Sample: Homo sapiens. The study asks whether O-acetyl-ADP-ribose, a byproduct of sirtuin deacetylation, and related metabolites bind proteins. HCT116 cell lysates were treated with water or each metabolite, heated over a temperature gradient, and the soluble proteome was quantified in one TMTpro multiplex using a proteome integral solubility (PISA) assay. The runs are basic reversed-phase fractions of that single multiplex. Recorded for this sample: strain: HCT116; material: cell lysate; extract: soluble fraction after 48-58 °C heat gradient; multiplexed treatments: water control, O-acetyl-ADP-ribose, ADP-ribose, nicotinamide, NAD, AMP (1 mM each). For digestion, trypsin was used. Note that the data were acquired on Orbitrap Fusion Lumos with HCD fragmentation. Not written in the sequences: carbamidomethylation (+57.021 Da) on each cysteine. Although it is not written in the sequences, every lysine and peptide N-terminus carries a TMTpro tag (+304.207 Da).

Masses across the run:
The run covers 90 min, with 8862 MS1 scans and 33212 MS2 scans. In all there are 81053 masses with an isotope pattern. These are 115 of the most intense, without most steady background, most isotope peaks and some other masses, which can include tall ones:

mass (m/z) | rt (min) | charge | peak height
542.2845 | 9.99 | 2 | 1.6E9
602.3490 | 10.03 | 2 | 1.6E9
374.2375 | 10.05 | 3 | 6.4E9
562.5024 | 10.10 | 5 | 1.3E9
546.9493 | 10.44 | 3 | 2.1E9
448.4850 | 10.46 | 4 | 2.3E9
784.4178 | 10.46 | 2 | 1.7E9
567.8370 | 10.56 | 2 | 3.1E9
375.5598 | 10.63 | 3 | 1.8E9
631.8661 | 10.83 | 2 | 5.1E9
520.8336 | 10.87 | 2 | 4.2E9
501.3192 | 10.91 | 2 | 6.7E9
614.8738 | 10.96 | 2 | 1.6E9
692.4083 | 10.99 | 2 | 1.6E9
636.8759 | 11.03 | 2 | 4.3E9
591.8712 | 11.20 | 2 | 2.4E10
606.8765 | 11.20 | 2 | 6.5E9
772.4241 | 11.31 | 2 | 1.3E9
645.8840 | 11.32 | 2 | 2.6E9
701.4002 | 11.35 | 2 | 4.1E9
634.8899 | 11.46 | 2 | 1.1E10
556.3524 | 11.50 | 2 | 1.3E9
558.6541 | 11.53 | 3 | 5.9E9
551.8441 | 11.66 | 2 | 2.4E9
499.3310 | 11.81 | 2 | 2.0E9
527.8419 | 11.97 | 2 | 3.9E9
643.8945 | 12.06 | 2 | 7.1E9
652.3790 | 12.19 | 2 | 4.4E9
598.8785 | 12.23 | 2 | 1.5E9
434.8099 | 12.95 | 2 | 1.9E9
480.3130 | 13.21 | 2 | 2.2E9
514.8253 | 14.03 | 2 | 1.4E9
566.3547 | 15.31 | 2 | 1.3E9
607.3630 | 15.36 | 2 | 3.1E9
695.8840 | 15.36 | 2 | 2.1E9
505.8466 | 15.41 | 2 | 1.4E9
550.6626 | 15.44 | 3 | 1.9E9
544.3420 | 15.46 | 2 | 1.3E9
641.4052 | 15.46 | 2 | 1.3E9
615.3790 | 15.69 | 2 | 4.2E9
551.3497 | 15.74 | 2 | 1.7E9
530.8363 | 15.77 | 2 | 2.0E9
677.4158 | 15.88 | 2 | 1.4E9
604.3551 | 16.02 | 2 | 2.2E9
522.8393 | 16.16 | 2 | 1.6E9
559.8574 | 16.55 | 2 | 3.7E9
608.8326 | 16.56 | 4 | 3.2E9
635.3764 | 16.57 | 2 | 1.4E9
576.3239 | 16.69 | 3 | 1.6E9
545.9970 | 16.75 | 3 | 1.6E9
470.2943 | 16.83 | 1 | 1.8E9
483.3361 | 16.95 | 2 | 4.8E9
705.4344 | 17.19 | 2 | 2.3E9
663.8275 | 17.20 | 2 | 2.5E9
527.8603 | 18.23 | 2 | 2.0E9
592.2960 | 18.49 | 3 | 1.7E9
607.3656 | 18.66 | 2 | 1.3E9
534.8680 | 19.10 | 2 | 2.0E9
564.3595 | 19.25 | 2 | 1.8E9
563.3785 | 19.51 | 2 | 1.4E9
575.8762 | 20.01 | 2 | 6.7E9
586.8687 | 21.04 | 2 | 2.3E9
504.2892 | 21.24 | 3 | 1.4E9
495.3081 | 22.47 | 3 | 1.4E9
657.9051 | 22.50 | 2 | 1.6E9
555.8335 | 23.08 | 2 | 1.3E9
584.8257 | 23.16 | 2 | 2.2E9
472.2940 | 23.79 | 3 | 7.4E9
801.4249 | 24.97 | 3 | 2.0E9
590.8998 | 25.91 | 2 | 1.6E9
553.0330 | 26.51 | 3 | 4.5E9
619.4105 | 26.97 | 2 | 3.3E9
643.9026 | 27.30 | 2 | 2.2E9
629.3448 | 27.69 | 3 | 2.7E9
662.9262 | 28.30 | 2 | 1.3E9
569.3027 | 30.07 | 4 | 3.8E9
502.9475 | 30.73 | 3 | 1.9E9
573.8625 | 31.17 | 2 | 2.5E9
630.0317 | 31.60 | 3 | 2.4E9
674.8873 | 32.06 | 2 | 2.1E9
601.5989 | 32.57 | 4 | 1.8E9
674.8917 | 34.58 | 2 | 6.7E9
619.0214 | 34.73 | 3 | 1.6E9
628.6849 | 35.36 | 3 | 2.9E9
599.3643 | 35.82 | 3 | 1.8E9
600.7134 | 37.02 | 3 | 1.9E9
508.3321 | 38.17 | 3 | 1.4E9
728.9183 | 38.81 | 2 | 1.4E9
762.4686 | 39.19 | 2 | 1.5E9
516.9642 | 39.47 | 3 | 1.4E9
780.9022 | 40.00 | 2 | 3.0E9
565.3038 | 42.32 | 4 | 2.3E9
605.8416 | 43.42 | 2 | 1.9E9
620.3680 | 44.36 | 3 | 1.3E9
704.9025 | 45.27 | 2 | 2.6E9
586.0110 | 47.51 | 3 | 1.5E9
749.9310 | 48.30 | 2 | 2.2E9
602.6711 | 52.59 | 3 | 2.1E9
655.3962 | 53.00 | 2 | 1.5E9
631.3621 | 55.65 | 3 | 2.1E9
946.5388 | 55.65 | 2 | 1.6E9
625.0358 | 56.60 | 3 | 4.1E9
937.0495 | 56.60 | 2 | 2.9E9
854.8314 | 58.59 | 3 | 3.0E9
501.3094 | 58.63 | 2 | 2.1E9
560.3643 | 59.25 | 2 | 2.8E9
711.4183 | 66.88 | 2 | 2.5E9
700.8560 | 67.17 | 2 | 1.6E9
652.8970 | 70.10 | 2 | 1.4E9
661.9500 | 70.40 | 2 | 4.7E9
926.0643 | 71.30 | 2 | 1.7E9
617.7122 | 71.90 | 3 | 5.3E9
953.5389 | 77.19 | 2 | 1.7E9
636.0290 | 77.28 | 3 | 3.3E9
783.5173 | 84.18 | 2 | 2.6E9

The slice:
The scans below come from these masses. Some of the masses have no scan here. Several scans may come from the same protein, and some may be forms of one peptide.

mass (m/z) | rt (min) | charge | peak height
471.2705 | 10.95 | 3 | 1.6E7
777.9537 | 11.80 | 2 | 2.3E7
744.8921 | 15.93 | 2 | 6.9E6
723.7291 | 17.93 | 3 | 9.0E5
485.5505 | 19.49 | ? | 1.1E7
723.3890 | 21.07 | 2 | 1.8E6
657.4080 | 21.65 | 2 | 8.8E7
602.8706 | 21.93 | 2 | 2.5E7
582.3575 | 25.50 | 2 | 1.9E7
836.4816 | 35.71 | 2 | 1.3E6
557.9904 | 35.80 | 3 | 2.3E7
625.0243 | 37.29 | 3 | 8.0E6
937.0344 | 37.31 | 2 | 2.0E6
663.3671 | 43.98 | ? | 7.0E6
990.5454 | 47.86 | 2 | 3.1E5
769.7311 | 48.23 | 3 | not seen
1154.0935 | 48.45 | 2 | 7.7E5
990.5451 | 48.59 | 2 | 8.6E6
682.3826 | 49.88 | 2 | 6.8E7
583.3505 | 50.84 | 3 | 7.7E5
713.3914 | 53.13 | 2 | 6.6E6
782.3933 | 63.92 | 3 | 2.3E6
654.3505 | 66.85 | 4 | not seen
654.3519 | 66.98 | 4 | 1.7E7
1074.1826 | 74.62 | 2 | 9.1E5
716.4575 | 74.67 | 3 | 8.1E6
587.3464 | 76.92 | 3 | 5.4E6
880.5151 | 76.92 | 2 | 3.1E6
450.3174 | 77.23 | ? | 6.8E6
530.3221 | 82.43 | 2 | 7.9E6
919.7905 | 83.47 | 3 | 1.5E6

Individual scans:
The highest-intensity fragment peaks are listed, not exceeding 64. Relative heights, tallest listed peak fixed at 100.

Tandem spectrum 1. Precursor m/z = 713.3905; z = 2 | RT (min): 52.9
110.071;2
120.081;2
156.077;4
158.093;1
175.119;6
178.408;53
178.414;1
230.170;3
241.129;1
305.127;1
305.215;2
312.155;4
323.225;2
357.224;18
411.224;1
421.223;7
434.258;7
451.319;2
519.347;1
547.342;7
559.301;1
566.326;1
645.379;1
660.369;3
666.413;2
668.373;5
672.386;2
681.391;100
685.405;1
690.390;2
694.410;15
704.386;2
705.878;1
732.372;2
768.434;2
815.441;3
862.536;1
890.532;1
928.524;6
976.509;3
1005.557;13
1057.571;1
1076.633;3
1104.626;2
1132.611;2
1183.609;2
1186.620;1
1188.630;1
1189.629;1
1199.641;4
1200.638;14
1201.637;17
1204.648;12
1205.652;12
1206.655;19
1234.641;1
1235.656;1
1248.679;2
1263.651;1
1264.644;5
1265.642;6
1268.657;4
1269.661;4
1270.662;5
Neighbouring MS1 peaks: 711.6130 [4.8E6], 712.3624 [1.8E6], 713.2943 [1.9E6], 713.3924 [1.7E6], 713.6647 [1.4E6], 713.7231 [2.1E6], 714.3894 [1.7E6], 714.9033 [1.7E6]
Assignment: ELFPVDVM(+15.99)R [high]
From: Isobutyryl-CoA dehydrogenase, mitochondrial (ACAD8, Q9UKU7)
Assignments:
ion	m/z
imm F	120.081
y1-NH3	158.093
y1	175.119
y2-NH3	305.127
whole tag	305.215
y3-CH4SO	357.224
y3	421.223
b1	434.258
a2	519.347
b2	547.342
a3	666.413
y6-CH4SO	668.373
parent-CH4SO++	681.391
b3	694.410
parent-H2O++	704.386
y6	732.372
y7-CH4SO	815.441
a5	862.536
b5	890.532
y8-CH4SO	928.524
b6	1005.557
a7	1076.633
b7	1104.626

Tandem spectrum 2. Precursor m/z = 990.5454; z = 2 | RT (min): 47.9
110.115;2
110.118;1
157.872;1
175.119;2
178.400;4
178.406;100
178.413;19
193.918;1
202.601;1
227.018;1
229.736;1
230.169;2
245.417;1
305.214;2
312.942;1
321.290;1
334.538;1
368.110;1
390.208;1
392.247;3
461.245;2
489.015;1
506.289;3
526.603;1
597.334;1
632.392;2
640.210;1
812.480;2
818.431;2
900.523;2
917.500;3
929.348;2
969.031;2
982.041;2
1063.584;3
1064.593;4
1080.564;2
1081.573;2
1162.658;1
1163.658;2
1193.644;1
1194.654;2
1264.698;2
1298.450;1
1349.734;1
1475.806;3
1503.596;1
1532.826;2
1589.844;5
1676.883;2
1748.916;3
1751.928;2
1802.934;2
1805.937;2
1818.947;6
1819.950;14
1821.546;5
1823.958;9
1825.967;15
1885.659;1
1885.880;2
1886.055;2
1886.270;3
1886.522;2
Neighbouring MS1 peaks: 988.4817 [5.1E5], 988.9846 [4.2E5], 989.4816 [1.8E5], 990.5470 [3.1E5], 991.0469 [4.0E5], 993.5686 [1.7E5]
Assignment: SGGPNTVYLQVVAAGSR [fairly high]
From: Zinc phosphodiesterase ELAC protein 2 (ELAC2, Q9BQ52)
Assignments:
ion	m/z
y1	175.119
whole tag	305.214
y4	390.208
b1	392.247
y5	461.245
b3	506.289
b6	818.431
y9	900.523
b7	917.500
parent-NH3++	982.041
y10	1063.584
b8	1080.564
b8 13C	1081.573
y11	1162.658
y11 13C	1163.658
b9	1193.644
b9 13C	1194.654

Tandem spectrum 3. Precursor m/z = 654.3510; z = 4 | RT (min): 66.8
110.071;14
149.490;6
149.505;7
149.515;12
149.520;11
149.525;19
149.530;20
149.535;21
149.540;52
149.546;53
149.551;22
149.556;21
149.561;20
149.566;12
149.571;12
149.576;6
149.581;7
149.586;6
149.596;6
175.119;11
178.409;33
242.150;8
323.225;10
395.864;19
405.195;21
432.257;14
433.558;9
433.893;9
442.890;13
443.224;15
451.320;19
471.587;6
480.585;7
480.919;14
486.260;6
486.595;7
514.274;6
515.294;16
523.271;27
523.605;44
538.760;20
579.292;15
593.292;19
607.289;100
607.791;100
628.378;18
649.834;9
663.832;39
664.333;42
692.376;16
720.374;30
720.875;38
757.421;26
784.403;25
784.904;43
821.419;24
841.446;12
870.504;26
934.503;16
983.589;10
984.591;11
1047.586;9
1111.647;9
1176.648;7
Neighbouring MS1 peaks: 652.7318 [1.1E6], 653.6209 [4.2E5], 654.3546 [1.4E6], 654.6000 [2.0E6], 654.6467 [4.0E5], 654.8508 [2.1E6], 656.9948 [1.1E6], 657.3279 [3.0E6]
Assignment: DRNEPCHIIQILEIM(+15.99)SAVR [high]
From: Deoxyribonuclease TATDN1 (TATDN1, Q6P1N9)
Assignments:
ion	m/z
imm H	110.071
y1	175.119
b7+++	405.195
y4	432.257
b8+++	442.890
b8+++ 13C	443.224
b9+++	480.585
y9-H2O++	515.294
b10+++	523.271
b10+++ 13C	523.605
b6++	538.760
y5	579.292
b7++	607.289
b7++ 13C	607.791
y6-CH4SO	628.378
b8++	663.832
b8++ 13C	664.333
y6	692.376
b9++	720.374
b9++ 13C	720.875
y7-CH4SO	757.421
b10++	784.403
b10++ 13C	784.904
y7	821.419
y14-NH3++	841.446
y8-CH4SO	870.504
y8	934.503
y9-CH4SO	983.589
y9-CH4SO 13C	984.591
y9	1047.586
y10-CH4SO	1111.647

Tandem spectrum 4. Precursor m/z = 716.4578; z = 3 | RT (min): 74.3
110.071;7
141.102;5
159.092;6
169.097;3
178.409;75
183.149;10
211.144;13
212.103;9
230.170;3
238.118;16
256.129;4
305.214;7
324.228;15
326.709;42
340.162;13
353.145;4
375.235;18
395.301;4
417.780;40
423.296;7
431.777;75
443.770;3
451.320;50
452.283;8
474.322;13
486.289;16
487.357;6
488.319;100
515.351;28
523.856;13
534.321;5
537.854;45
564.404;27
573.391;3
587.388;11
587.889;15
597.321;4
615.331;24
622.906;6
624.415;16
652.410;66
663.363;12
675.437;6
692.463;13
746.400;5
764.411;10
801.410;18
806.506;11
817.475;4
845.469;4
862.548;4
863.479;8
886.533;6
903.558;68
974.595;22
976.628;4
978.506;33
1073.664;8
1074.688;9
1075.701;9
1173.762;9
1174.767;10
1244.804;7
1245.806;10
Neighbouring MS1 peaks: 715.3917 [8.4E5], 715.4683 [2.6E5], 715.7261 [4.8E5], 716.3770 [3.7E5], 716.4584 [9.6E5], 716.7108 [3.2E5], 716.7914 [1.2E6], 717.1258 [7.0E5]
Assignment: PLHPLLVVAPNQLK [high]
From: Zinc phosphodiesterase ELAC protein 2 (ELAC2, Q9BQ52)
Assignments:
ion	m/z
imm H	110.071
int. AP-CO	141.102
int. AP	169.097
int. PL-CO	183.149
int. PL	211.144
int. PN	212.103
whole tag	305.214
int. PLL	324.228
b3++	326.709
int. PNQ	340.162
b4++	375.235
int. PLLV	423.296
b5++	431.777
y5-NH3++	443.770
y1	451.320
y5++	452.283
a2	487.357
b6++	488.319
b2	515.351
b7++	537.854
y2	564.404
b8++	587.388
b8++ 13C	587.889
b9++	622.906
a3	624.415
b3	652.410
y3-NH3	675.437
y3	692.463
y4	806.506
b5	862.548
y5-NH3	886.533
y5	903.558
y6	974.595
y7	1073.664
b8	1173.762
b8 13C	1174.767
b9	1244.804
b9 13C	1245.806

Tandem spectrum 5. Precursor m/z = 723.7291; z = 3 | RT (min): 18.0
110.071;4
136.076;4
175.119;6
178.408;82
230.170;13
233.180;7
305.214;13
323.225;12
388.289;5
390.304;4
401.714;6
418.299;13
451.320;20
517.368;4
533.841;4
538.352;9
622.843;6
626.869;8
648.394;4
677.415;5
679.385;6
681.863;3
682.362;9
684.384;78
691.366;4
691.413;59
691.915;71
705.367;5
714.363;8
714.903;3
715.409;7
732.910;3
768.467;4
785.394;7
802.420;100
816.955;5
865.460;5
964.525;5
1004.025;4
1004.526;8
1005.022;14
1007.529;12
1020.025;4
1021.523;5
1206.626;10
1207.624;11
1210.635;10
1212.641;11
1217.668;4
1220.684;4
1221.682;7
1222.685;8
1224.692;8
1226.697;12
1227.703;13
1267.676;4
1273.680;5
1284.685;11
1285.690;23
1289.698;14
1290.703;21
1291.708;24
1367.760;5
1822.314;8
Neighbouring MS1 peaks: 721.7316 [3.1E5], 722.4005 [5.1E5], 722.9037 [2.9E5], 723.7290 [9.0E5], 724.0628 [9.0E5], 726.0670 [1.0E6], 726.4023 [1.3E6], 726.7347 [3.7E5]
Assignment: VRPQPLAGEDPPAYQAR [medium]
From: E3 ubiquitin-protein ligase RNF31 (RNF31, Q96EP0), if the peptide is right
Assignments:
ion	m/z
imm Y	136.076
y1	175.119
whole tag	305.214
y7++	401.714
b7++	533.841
b9++	626.869
b10++	684.384
y6	705.367
b11++	732.910
b4-NH3	768.467
y7-NH3	785.394
y7	802.420
b13++	816.955
b10	1367.760

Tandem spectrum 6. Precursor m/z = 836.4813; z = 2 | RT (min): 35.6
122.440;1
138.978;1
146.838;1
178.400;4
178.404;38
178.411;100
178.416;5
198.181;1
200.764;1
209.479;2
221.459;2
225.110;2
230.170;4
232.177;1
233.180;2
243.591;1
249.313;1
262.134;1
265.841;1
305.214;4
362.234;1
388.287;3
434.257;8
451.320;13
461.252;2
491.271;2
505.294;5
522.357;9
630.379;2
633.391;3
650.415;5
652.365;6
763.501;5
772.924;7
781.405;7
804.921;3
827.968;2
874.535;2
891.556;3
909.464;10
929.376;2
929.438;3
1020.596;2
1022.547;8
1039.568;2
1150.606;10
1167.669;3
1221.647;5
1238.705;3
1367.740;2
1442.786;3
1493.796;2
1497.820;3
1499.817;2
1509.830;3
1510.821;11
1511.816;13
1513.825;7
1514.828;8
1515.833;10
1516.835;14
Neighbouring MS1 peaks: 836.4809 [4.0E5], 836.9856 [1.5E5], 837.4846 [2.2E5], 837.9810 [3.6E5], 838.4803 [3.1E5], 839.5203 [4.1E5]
Assignment: EAFEQLQAK [high]
From: Outer kinetochore KNL1 complex subunit ZWINT (ZWINT, O95229)
Assignments:
ion	m/z
whole tag	305.214
b1	434.257
y1	451.320
b2	505.294
y2	522.357
y3-NH3	633.391
y3	650.415
b3	652.365
y4	763.501
b4	781.405
parent-NH3++	827.968
y5-NH3	874.535
y5	891.556
b5	909.464
y6	1020.596
b6	1022.547
b7	1150.606
y7	1167.669
b8	1221.647
y8	1238.705

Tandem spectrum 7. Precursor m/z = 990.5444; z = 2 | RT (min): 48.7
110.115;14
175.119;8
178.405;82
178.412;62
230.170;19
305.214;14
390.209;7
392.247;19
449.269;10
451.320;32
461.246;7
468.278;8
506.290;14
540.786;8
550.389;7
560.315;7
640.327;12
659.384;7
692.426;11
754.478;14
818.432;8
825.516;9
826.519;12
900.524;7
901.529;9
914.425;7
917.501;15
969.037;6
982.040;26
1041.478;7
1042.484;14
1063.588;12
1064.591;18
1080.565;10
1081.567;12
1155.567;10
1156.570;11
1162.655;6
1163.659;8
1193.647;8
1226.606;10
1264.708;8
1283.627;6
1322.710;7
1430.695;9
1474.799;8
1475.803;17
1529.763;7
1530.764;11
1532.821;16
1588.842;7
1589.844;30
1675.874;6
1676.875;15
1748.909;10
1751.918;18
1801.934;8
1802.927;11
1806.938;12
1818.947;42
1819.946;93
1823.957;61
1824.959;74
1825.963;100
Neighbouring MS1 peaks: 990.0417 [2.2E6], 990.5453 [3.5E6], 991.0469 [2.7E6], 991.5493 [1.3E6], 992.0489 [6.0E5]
Same precursor as scan 2. Recurring here: that scan's b8, b9, y1, y4, y5, y9, y10 and y11.
Assignment: SGGPNTVYLQVVAAGSR [high]
From: Zinc phosphodiesterase ELAC protein 2 (ELAC2, Q9BQ52)
Assignments:
ion	m/z
y1	175.119
whole tag	305.214
y4	390.209
b1	392.247
b2	449.269
y5	461.246
b3	506.290
y6	560.315
y7	659.384
b6	818.432
y9	900.524
b7	917.501
parent-NH3++	982.040
y10	1063.588
b8	1080.565
b8 13C	1081.567
y11	1162.655
y11 13C	1163.659
b9	1193.647
y14	1474.799
y16	1588.842

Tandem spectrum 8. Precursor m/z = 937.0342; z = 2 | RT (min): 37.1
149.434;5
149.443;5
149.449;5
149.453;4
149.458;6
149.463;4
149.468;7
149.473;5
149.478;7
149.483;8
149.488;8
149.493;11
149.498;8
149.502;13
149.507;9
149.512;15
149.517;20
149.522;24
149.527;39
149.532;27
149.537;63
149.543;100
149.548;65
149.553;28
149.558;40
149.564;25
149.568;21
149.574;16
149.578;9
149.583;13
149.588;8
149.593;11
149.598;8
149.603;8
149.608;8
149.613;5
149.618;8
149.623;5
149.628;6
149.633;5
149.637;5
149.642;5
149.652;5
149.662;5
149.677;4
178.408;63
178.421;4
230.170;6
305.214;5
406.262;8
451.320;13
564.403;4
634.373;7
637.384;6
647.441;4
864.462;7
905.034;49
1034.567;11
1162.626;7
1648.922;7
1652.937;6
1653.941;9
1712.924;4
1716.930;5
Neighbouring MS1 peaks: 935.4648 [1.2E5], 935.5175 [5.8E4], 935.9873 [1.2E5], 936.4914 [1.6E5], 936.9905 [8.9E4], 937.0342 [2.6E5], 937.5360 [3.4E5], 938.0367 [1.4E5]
Assignment: TVETEAVQM(+15.99)LK [fairly high]
From: Serine/threonine-protein phosphatase 2A 56 kDa regulatory subunit delta isoform (PPP2R5D, Q14738)
Assignments:
ion	m/z
whole tag	305.214
b1	406.262
y1	451.320
y2	564.403
b3	634.373
y3-CH4SO	647.441
b5	864.462
parent-CH4SO++	905.034
b7	1034.567
b8	1162.626

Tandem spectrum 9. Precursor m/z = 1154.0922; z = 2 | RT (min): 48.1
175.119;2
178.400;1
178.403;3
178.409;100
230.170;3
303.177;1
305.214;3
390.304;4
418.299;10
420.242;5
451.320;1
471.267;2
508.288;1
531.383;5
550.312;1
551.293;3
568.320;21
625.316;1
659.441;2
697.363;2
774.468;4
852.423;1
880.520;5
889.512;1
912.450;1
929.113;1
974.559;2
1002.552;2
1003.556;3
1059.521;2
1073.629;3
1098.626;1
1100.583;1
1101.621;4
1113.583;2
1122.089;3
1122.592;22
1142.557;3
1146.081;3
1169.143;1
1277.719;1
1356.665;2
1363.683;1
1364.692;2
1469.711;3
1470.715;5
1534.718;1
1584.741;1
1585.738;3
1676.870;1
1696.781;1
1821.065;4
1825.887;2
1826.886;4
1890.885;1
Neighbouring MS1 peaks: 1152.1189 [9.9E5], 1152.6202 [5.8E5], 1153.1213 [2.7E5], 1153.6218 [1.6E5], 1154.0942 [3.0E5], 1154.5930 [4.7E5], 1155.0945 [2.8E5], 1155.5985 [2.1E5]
Assignment: LLQDNNVM(+15.99)FNTEPPAGAR [high]
From: E3 ubiquitin-protein ligase RNF31 (RNF31, Q96EP0)
Assignments:
ion	m/z
y1	175.119
y3	303.177
whole tag	305.214
a1	390.304
b1	418.299
y5	471.267
b2	531.383
y6-NH3	551.293
y6	568.320
b3	659.441
y7	697.363
b4	774.468
y9	912.450
a6	974.559
b6	1002.552
b6 13C	1003.556
y10	1059.521
a7	1073.629
b7	1101.621
parent-CH4SO++	1122.089
y11-CH4SO	1142.557
y14-CH4SO	1469.711
y14-CH4SO 13C	1470.715
y15-CH4SO	1584.741
y15-CH4SO 13C	1585.738
y17-CH4SO	1825.887
y17-CH4SO 13C	1826.886

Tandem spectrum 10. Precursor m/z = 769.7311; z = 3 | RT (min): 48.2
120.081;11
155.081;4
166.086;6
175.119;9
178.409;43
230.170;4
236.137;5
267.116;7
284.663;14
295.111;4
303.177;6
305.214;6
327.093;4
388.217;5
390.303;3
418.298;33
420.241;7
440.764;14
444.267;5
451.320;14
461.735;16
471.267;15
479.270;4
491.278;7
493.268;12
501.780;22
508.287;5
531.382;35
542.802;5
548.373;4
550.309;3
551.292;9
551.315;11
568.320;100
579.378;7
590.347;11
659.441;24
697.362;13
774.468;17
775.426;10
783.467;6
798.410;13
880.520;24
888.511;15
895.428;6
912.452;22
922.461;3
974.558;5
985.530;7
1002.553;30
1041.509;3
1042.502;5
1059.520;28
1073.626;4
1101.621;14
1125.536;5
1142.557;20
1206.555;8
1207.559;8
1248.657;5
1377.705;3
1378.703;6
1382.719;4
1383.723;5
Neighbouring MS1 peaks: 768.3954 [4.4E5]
Same neutral mass as scan 9, in a different charge state and at about the same time. The peaks in common include that scan's b7, y1, y3, y5, y6, y7, y9 and y10.
Assignment: LLQDNNVM(+15.99)FNTEPPAGAR [high]
From: E3 ubiquitin-protein ligase RNF31 (RNF31, Q96EP0)
Assignments:
ion	m/z
imm F	120.081
y1	175.119
y5++	236.137
int. M(+15.99)F-CO	267.116
y6++	284.663
int. M(+15.99)F	295.111
y3	303.177
whole tag	305.214
a1	390.303
b1	418.298
y5	471.267
b2	531.382
y6-NH3	551.292
y6	568.320
b3	659.441
y7	697.362
b4	774.468
y8	798.410
b5	888.511
y9-NH3	895.428
y9	912.452
a6	974.558
b6-NH3	985.530
b6	1002.553
y10-H2O	1041.509
y10-NH3	1042.502
y10	1059.520
a7	1073.626
b7	1101.621
y11-CH4SO	1142.557
y11	1206.555
y11 13C	1207.559
b8	1248.657
b9-H2O	1377.705
b9-NH3	1378.703

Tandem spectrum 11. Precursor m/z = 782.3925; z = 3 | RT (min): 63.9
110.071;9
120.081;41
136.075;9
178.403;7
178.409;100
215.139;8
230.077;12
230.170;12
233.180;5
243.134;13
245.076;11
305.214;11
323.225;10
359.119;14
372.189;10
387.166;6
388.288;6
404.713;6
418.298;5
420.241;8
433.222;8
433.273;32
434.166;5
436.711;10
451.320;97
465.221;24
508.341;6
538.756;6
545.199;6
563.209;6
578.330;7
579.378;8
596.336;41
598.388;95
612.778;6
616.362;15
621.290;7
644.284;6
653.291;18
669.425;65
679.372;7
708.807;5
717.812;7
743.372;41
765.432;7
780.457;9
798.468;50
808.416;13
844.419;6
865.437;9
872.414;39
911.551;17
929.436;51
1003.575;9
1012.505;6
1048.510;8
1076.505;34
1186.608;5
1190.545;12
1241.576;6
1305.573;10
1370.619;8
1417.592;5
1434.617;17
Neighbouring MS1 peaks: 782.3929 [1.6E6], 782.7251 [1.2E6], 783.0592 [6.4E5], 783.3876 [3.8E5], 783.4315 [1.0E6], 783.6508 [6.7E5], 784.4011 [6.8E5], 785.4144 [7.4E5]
Assignment: QYM(+15.99)EGFNDELEAFK [high]
From: Hsp90 co-chaperone Cdc37 (CDC37, Q16543)
Assignments:
ion	m/z
imm F	120.081
imm Y	136.075
int. EL-CO	215.139
int. ND	230.077
int. EL	243.134
int. DE	245.076
whole tag	305.214
int. NDE	359.119
b1	433.273
int. GFND	434.166
y1	451.320
b2-H2O	578.330
b2	596.336
y2	598.388
y3	669.425
b3-CH4SO	679.372
b3	743.372
y4-H2O	780.457
y4	798.468
b4-CH4SO	808.416
a4	844.419
b5-CH4SO	865.437
b4	872.414
y5	911.551
b5	929.436
b6-CH4SO	1012.505
a6	1048.510
b6	1076.505
b7	1190.545
b8-CH4SO	1241.576
b8	1305.573
b9-CH4SO	1370.619
b9-NH3	1417.592
b9	1434.617

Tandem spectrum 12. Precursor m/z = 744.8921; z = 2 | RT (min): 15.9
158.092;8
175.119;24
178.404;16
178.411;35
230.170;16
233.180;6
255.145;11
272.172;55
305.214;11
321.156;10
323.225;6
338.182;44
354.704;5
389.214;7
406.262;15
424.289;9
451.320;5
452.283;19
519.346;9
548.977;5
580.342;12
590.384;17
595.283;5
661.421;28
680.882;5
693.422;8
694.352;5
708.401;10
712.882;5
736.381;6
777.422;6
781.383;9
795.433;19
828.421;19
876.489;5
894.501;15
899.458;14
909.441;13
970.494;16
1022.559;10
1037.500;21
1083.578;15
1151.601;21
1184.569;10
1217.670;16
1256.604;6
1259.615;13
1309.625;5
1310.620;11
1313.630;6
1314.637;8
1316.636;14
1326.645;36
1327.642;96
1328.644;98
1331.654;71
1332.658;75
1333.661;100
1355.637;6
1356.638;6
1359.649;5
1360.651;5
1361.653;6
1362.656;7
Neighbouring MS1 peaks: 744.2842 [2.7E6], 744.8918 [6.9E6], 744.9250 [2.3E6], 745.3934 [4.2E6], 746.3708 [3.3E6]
Assignment: FQQSVQEYR [high]
From: Zinc phosphodiesterase ELAC protein 2 (ELAC2, Q9BQ52)
Assignments:
ion	m/z
y1-NH3	158.092
y1	175.119
whole tag	305.214
y2-NH3	321.156
y2	338.182
a1	424.289
b1	452.283
b2	580.342
y4	595.283
y5	694.352
b3	708.401
parent-NH3++	736.381
b4-H2O	777.422
y6	781.383
b4	795.433
b5-H2O	876.489
b5	894.501
y7	909.441
b6	1022.559
y8	1037.500
b7	1151.601

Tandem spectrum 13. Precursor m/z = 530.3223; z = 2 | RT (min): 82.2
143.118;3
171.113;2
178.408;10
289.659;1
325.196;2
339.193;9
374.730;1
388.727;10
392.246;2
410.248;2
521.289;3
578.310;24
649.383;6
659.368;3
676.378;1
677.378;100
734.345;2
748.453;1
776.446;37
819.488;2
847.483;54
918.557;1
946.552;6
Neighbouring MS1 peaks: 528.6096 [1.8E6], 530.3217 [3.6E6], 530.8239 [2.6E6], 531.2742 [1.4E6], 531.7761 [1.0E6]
Assignment: ADAPVALV [low]
From: Zinc phosphodiesterase ELAC protein 2 (ELAC2, Q9BQ52) (or a close relative), if the peptide is right
Assignments:
ion	m/z
b4	659.368

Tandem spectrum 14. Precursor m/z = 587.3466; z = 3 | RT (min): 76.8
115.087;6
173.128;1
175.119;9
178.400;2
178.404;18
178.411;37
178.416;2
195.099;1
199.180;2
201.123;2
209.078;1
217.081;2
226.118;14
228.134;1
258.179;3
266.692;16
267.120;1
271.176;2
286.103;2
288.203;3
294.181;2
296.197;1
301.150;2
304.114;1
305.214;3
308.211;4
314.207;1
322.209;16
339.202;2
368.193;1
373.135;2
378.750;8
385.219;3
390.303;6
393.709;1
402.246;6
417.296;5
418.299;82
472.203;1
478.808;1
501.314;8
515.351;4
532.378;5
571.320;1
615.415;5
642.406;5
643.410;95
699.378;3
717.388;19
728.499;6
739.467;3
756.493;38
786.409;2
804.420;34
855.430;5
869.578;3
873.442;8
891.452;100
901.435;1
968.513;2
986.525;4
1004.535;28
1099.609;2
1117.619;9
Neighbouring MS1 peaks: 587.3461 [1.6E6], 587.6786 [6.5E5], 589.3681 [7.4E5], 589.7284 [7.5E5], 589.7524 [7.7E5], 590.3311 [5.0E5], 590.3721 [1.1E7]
Assignment: LPQLLSSESVNLR [high]
From: Interferon-related developmental regulator 2 (IFRD2, Q12894)
Assignments:
ion	m/z
int. LS-CO	173.128
y1	175.119
int. LS	201.123
int. SE	217.081
int. PQ	226.118
int. NL	228.134
y2-NH3	271.176
int. SSE-H2O	286.103
y2	288.203
int. LLS-H2O	296.197
int. SVN	301.150
int. SSE	304.114
whole tag	305.214
int. LLS	314.207
int. PQL	339.202
y3-NH3	385.219
a1	390.303
y7-H2O++	393.709
y3	402.246
b1	418.299
y4	501.314
b2	515.351
y5-NH3	571.320
a3	615.415
b3	643.410
y6-H2O	699.378
y6	717.388
a4	728.499
b4-NH3	739.467
b4	756.493
y7-H2O	786.409
y7	804.420
b5	869.578
y8-H2O	873.442
y8	891.452
y9-H2O	986.525
y9	1004.535
y10-H2O	1099.609
y10	1117.619

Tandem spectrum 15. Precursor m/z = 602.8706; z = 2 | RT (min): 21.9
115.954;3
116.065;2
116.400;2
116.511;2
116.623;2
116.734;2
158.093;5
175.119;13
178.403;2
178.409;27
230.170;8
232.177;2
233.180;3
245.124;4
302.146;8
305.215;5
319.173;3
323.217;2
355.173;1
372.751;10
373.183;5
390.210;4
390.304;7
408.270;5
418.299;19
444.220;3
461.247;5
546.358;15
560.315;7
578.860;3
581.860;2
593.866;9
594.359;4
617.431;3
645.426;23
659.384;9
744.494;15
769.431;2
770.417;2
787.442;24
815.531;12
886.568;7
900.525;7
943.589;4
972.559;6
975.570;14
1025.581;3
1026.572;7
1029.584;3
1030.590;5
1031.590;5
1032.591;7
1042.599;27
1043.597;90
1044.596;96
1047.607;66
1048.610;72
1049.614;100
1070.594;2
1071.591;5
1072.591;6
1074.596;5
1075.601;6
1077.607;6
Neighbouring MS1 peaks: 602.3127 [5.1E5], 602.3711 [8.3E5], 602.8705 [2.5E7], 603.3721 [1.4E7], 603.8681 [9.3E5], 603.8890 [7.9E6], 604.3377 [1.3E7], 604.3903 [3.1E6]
Relative to scan 7, this peptide measures about 775.35 Da lighter. The peaks in common include that scan's y1, y4, y5, y6 and y7. Moved by the same mass: scan 7's b9 to 418.299 (b1 here).
Assignment: LQVVAAGSR [high]
From: Zinc phosphodiesterase ELAC protein 2 (ELAC2, Q9BQ52)
Assignments:
ion	m/z
y1-NH3	158.093
y1	175.119
y2-NH3	245.124
y3-NH3	302.146
whole tag	305.215
y3	319.173
y4-NH3	373.183
y4	390.210
a1	390.304
b1	418.299
y5-NH3	444.220
y5	461.247
b2	546.358
y6	560.315
parent-H2O++	593.866
parent-NH3++	594.359
a3	617.431
b3	645.426
y7	659.384
b4	744.494
y8-H2O	769.431
y8-NH3	770.417
y8	787.442
b5	815.531
b6	886.568
b7	943.589

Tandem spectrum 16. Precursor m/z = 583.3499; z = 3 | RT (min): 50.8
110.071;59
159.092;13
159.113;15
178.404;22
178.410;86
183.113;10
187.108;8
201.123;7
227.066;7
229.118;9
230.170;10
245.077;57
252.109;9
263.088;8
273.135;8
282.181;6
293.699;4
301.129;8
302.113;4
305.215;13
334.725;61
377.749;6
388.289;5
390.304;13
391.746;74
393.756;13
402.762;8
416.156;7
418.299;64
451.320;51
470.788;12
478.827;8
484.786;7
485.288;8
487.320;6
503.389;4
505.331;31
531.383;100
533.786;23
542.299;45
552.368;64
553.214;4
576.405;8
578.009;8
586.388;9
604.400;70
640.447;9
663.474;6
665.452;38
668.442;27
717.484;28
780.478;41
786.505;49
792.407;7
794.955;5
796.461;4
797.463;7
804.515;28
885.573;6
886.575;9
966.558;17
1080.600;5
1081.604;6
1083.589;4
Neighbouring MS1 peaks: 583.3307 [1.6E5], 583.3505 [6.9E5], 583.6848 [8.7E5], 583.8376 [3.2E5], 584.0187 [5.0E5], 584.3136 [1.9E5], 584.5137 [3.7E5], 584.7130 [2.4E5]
Assignment: IIHNWDLTK [high]
From: Pleckstrin homology domain-containing family M member 1 (PLEKHM1, Q9Y4G2)
Assignments:
ion	m/z
imm H	110.071
imm W	159.092
int. DL-CO	201.123
int. DL	229.118
int. HN	252.109
int. NW-CO	273.135
int. NW	301.129
int. WD	302.113
whole tag	305.215
b3++	334.725
a1	390.304
b4++	391.746
int. NWD	416.156
b1	418.299
y1	451.320
b5++	484.786
b5++ 13C	485.288
a2	503.389
b2	531.383
b6-NH3++	533.786
b6++	542.299
y2	552.368
int. HNWD	553.214
a3	640.447
y3	665.452
b3	668.442
y4	780.478
y5	966.558
y6	1080.600
y6 13C	1081.604
b6	1083.589

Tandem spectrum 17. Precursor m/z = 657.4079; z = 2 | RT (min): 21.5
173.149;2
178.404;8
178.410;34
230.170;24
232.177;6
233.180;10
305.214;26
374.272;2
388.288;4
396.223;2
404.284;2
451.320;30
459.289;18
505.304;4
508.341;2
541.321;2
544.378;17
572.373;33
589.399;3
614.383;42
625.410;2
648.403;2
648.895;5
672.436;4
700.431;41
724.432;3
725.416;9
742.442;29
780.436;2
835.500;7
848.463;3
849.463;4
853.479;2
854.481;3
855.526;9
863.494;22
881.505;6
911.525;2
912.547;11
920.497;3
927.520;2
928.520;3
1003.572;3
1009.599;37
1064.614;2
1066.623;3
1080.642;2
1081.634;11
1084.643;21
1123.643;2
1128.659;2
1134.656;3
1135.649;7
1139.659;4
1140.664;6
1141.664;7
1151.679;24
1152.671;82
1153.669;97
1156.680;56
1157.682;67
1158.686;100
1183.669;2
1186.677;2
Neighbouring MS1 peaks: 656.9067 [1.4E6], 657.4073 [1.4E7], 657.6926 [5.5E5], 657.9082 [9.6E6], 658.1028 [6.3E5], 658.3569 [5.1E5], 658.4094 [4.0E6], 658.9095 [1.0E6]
Assignment: PGLSFGK [fairly high]
From: Isobutyryl-CoA dehydrogenase, mitochondrial (ACAD8, Q9UKU7)
Assignments:
ion	m/z
whole tag	305.214
a1	374.272
y1	451.320
b2	459.289
y2	508.341
a3	544.378
b3	572.373
parent-H2O++	648.403
parent-NH3++	648.895
y4-H2O	724.432
y4-NH3	725.416
y4	742.442
a6	835.500
y5	855.526
b6	863.494
y6	912.547

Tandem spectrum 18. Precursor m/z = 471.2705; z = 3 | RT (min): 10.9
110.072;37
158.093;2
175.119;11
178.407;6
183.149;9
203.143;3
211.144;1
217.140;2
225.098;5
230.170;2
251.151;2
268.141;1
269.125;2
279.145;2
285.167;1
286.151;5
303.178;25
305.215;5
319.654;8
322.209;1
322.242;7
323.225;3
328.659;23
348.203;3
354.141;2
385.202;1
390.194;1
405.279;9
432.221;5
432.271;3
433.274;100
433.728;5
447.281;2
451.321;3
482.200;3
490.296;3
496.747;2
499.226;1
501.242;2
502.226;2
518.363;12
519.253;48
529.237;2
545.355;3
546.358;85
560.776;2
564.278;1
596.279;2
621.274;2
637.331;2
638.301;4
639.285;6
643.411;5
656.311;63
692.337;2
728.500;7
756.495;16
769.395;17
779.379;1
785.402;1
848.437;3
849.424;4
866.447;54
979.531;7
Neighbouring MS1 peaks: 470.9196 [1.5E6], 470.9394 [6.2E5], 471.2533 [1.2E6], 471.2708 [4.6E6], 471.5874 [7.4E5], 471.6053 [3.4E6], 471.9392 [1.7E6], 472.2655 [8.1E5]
Assignment: QIPIHSEQR [high]
From: Zinc phosphodiesterase ELAC protein 2 (ELAC2, Q9BQ52)
Assignments:
ion	m/z
imm H	110.072
y1-NH3	158.093
y1	175.119
int. IP-CO	183.149
int. IP	211.144
int. HS	225.098
int. IH	251.151
y2-H2O	285.167
y2-NH3	286.151
y2	303.178
whole tag	305.215
y5-H2O++	319.654
y5++	328.659
int. PIH	348.203
int. HSE	354.141
y6++	385.202
a1	405.279
y3	432.221
b1	433.274
y7++	433.728
b5++	447.281
int. HSEQ	482.200
y4-H2O	501.242
y4-NH3	502.226
a2	518.363
y4	519.253
b2	546.358
int. PIHSE	564.278
y5-H2O	638.301
y5-NH3	639.285
b3	643.411
y5	656.311
int. PIHSEQ	692.337
a4	728.500
b4	756.495
y6	769.395
y7-H2O	848.437
y7-NH3	849.424
y7	866.447
y8	979.531

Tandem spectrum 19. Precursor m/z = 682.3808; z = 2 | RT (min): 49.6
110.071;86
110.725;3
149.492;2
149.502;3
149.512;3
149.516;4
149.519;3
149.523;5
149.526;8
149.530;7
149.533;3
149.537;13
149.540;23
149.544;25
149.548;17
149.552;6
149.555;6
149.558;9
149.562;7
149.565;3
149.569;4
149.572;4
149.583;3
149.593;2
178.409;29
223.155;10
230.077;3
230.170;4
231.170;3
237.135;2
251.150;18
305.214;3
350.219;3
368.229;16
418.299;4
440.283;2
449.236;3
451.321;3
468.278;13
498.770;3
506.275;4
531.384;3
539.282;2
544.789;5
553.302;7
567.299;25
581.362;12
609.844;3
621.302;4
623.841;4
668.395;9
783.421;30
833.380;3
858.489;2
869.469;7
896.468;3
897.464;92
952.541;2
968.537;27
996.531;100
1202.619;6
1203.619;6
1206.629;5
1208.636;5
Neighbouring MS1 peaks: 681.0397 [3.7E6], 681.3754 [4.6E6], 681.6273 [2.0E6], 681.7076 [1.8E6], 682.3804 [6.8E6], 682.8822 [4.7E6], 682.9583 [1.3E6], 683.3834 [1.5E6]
Assignment: YLSDNVHLV [high]
From: Hsp90 co-chaperone Cdc37 (CDC37, Q16543)
Assignments:
ion	m/z
imm H	110.071
int. HL-CO	223.155
int. DN	230.077
y2	231.170
int. VH	237.135
int. HL	251.150
whole tag	305.214
y3-H2O	350.219
y3	368.229
a1	440.283
b1	468.278
b7++	567.299
b2	581.362
b8++	623.841
b3	668.395
b4	783.421
a5	869.469
b5	897.464
a6	968.537
b6	996.531

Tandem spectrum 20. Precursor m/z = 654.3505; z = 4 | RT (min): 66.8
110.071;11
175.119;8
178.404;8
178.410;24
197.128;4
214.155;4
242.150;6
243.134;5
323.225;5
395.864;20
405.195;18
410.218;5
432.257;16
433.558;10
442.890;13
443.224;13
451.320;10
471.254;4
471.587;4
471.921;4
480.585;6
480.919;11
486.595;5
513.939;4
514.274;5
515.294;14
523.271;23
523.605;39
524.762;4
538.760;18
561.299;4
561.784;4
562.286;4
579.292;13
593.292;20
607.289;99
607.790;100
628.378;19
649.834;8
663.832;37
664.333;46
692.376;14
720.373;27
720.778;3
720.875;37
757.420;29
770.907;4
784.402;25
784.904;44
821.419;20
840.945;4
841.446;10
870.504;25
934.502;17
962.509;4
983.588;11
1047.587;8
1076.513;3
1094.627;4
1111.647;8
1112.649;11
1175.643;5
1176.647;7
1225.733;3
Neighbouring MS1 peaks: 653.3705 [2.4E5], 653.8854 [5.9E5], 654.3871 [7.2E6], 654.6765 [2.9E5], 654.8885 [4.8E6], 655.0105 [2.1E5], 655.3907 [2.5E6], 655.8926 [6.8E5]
Same precursor as scan 3 and at about the same time. Shared peaks include that scan's b10+++, y1, y4, y5, y6, y7, y8 and y9.
Assignment: DRNEPCHIIQILEIM(+15.99)SAVR [high]
From: Deoxyribonuclease TATDN1 (TATDN1, Q6P1N9)
Assignments:
ion	m/z
imm H	110.071
y1	175.119
int. IQ-CO	214.155
int. IQ	242.150
int. LE	243.134
b7+++	405.195
b4++	410.218
y4	432.257
b8+++	442.890
b8+++ 13C	443.224
b9+++	480.585
y9-H2O++	515.294
b10+++	523.271
b10+++ 13C	523.605
b6++	538.760
y5	579.292
b7++	607.289
b7++ 13C	607.790
y6-CH4SO	628.378
b8++	663.832
b8++ 13C	664.333
y6	692.376
b9++	720.373
b9++ 13C	720.875
y7-CH4SO	757.420
b10++	784.402
b10++ 13C	784.904
y7	821.419
b11++	840.945
y14-NH3++	841.446
y8-CH4SO	870.504
y8	934.502
y9-CH4SO	983.588
y9	1047.587
b6	1076.513
y10-CH4SO	1111.647
y10-CH4SO 13C	1112.649
y10	1175.643

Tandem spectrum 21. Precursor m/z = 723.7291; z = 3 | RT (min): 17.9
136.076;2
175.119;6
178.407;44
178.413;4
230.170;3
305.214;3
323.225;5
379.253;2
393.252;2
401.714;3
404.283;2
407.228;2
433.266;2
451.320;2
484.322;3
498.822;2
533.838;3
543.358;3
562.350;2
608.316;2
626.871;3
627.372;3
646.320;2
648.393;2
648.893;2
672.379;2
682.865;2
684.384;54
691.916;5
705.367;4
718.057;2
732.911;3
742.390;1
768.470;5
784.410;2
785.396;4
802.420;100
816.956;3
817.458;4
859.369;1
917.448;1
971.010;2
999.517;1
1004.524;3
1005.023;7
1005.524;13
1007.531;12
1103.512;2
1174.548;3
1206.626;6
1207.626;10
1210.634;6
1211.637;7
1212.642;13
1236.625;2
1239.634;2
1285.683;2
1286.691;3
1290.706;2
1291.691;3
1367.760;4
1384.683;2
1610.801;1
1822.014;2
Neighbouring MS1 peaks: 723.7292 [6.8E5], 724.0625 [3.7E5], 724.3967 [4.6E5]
Assignment: VRPQPLAGEDPPAYQAR [high]
From: E3 ubiquitin-protein ligase RNF31 (RNF31, Q96EP0)
Assignments:
ion	m/z
imm Y	136.076
y1	175.119
whole tag	305.214
b4++	393.252
y7++	401.714
b1	404.283
b5-NH3++	433.266
b7++	533.838
b2-NH3	543.358
b8++	562.350
y5	608.316
b9++	626.871
b9++ 13C	627.372
b10++	684.384
y6	705.367
parent-NH3+++	718.057
b11++	732.911
b4-NH3	768.470
y7-NH3	785.396
y7	802.420
b13++	816.956
b13++ 13C	817.458
y8	917.448
y10	1103.512
y11	1174.548
b10	1367.760
y13	1384.683

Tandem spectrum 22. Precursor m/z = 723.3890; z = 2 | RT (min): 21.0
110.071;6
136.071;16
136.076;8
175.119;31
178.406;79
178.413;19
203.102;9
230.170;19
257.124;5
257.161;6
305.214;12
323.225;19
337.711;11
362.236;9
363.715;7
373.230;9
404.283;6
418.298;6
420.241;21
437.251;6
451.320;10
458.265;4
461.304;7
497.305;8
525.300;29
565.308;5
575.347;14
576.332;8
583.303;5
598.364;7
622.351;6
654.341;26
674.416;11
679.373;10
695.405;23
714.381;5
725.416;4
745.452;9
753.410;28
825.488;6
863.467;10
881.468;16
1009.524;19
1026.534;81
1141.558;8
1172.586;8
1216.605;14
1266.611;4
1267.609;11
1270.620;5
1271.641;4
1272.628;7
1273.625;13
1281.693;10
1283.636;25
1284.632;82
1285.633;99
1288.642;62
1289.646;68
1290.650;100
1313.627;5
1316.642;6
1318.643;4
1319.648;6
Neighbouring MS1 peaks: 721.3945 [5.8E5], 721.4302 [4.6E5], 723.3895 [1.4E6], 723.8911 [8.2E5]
Assignment: DYAVQQYVR [high]
From: Isobutyryl-CoA dehydrogenase, mitochondrial (ACAD8, Q9UKU7)
Assignments:
ion	m/z
imm Y	136.076
y1	175.119
y2-NH3	257.161
whole tag	305.214
b1	420.241
y3	437.251
y4	565.308
b2	583.303
b3	654.341
parent-H2O++	714.381
a4	725.416
b4	753.410
y7	863.467
b5	881.468
b6	1009.524
y8	1026.534
b7	1172.586

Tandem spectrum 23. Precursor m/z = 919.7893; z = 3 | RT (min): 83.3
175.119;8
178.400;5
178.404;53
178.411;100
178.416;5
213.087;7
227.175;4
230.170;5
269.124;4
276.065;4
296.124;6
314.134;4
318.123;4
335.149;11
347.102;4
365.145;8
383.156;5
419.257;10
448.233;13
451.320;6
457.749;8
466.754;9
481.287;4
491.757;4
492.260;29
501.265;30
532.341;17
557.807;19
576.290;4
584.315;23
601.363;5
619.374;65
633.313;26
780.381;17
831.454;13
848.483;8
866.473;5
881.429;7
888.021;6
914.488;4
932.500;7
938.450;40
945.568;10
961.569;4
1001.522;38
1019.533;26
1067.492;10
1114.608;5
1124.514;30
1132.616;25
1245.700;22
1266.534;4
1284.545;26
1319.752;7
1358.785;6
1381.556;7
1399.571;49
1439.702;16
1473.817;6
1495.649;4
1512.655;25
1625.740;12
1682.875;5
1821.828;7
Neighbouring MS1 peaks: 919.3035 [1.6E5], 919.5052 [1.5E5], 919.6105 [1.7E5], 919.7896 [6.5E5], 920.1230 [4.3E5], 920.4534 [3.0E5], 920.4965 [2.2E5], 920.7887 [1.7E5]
Assignment: NISPDTSLLLDCGEGTFGQLCR [high]
From: Zinc phosphodiesterase ELAC protein 2 (ELAC2, Q9BQ52)
Assignments:
ion	m/z
y1	175.119
int. PD	213.087
int. LL	227.175
int. DC	276.065
int. PDT-H2O	296.124
int. PDT	314.134
y2-NH3	318.123
y2	335.149
int. CGE	347.102
b1	419.257
y3	448.233
b2	532.341
y4	576.290
b3-H2O	601.363
b3	619.374
y5	633.313
y6	780.381
b5	831.454
y7	881.429
b6-H2O	914.488
b6	932.500
y8	938.450
b7-H2O	1001.522
b7	1019.533
y9	1067.492
b8-H2O	1114.608
y10	1124.514
b8	1132.616
b9	1245.700
y11-H2O	1266.534
y11	1284.545
b10	1358.785
y12-H2O	1381.556
y12	1399.571
b11	1473.817
y13	1512.655
y14	1625.740

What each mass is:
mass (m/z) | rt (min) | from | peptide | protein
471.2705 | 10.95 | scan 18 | QIPIHSEQR | ELAC2
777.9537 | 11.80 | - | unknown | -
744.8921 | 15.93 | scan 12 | FQQSVQEYR | ELAC2
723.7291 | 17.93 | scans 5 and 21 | VRPQPLAGEDPPAYQAR | RNF31
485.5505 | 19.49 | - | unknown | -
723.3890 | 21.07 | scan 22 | DYAVQQYVR | ACAD8
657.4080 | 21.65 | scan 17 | PGLSFGK | ACAD8
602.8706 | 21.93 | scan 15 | LQVVAAGSR | ELAC2
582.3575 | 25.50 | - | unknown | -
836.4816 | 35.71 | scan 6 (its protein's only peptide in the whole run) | EAFEQLQAK | ZWINT (rests on one peptide)
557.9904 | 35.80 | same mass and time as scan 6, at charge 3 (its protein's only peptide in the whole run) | EAFEQLQAK | ZWINT (rests on one peptide)
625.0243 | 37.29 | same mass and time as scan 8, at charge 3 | TVETEAVQM(+15.99)LK | PPP2R5D
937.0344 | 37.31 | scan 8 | TVETEAVQM(+15.99)LK | PPP2R5D
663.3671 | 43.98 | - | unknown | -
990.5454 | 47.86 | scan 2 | SGGPNTVYLQVVAAGSR | ELAC2
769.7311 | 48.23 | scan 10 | LLQDNNVM(+15.99)FNTEPPAGAR | RNF31
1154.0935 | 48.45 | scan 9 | LLQDNNVM(+15.99)FNTEPPAGAR | RNF31
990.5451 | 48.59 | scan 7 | SGGPNTVYLQVVAAGSR | ELAC2
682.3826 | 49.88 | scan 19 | YLSDNVHLV | CDC37
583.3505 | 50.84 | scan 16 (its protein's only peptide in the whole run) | IIHNWDLTK | PLEKHM1 (rests on one peptide)
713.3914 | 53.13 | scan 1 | ELFPVDVM(+15.99)R | ACAD8
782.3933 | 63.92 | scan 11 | QYM(+15.99)EGFNDELEAFK | CDC37
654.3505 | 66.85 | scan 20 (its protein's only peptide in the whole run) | DRNEPCHIIQILEIM(+15.99)SAVR | TATDN1 (rests on one peptide)
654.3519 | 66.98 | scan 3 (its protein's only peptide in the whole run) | DRNEPCHIIQILEIM(+15.99)SAVR | TATDN1 (rests on one peptide)
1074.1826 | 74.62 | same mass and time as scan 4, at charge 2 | PLHPLLVVAPNQLK | ELAC2
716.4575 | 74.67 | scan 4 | PLHPLLVVAPNQLK | ELAC2
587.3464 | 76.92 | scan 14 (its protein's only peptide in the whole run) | LPQLLSSESVNLR | IFRD2 (rests on one peptide)
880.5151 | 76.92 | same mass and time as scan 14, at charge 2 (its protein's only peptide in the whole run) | LPQLLSSESVNLR | IFRD2 (rests on one peptide)
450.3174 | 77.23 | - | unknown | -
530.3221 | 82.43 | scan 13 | ADAPVALV (only a guess) | ELAC2 (or a close relative), if the peptide is right
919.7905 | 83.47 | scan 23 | NISPDTSLLLDCGEGTFGQLCR | ELAC2

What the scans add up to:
- Scans 1, 17 and 22: 3 peptides of Isobutyryl-CoA dehydrogenase, mitochondrial (ACAD8, Q9UKU7). These scans cover residues 71-79, 225-231 and 381-389 of its 415 residues.
- Scans 2, 4, 7, 12, 15, 18 and 23: 6 peptides of Zinc phosphodiesterase ELAC protein 2 (ELAC2, Q9BQ52). These scans cover residues 52-68, 182-190, 456-464, 505-526 and 572-585 of its 826 residues. Scan 13 may belong here too.
- Scans 9, 10 and 21: 2 peptides of E3 ubiquitin-protein ligase RNF31 (RNF31, Q96EP0). These scans cover residues 945-962 and 1036-1052 of its 1072 residues. Scan 5 may belong here too.
- Scans 11 and 19: 2 peptides of Hsp90 co-chaperone Cdc37 (CDC37, Q16543). These scans cover residues 174-182 and 247-260 of its 378 residues.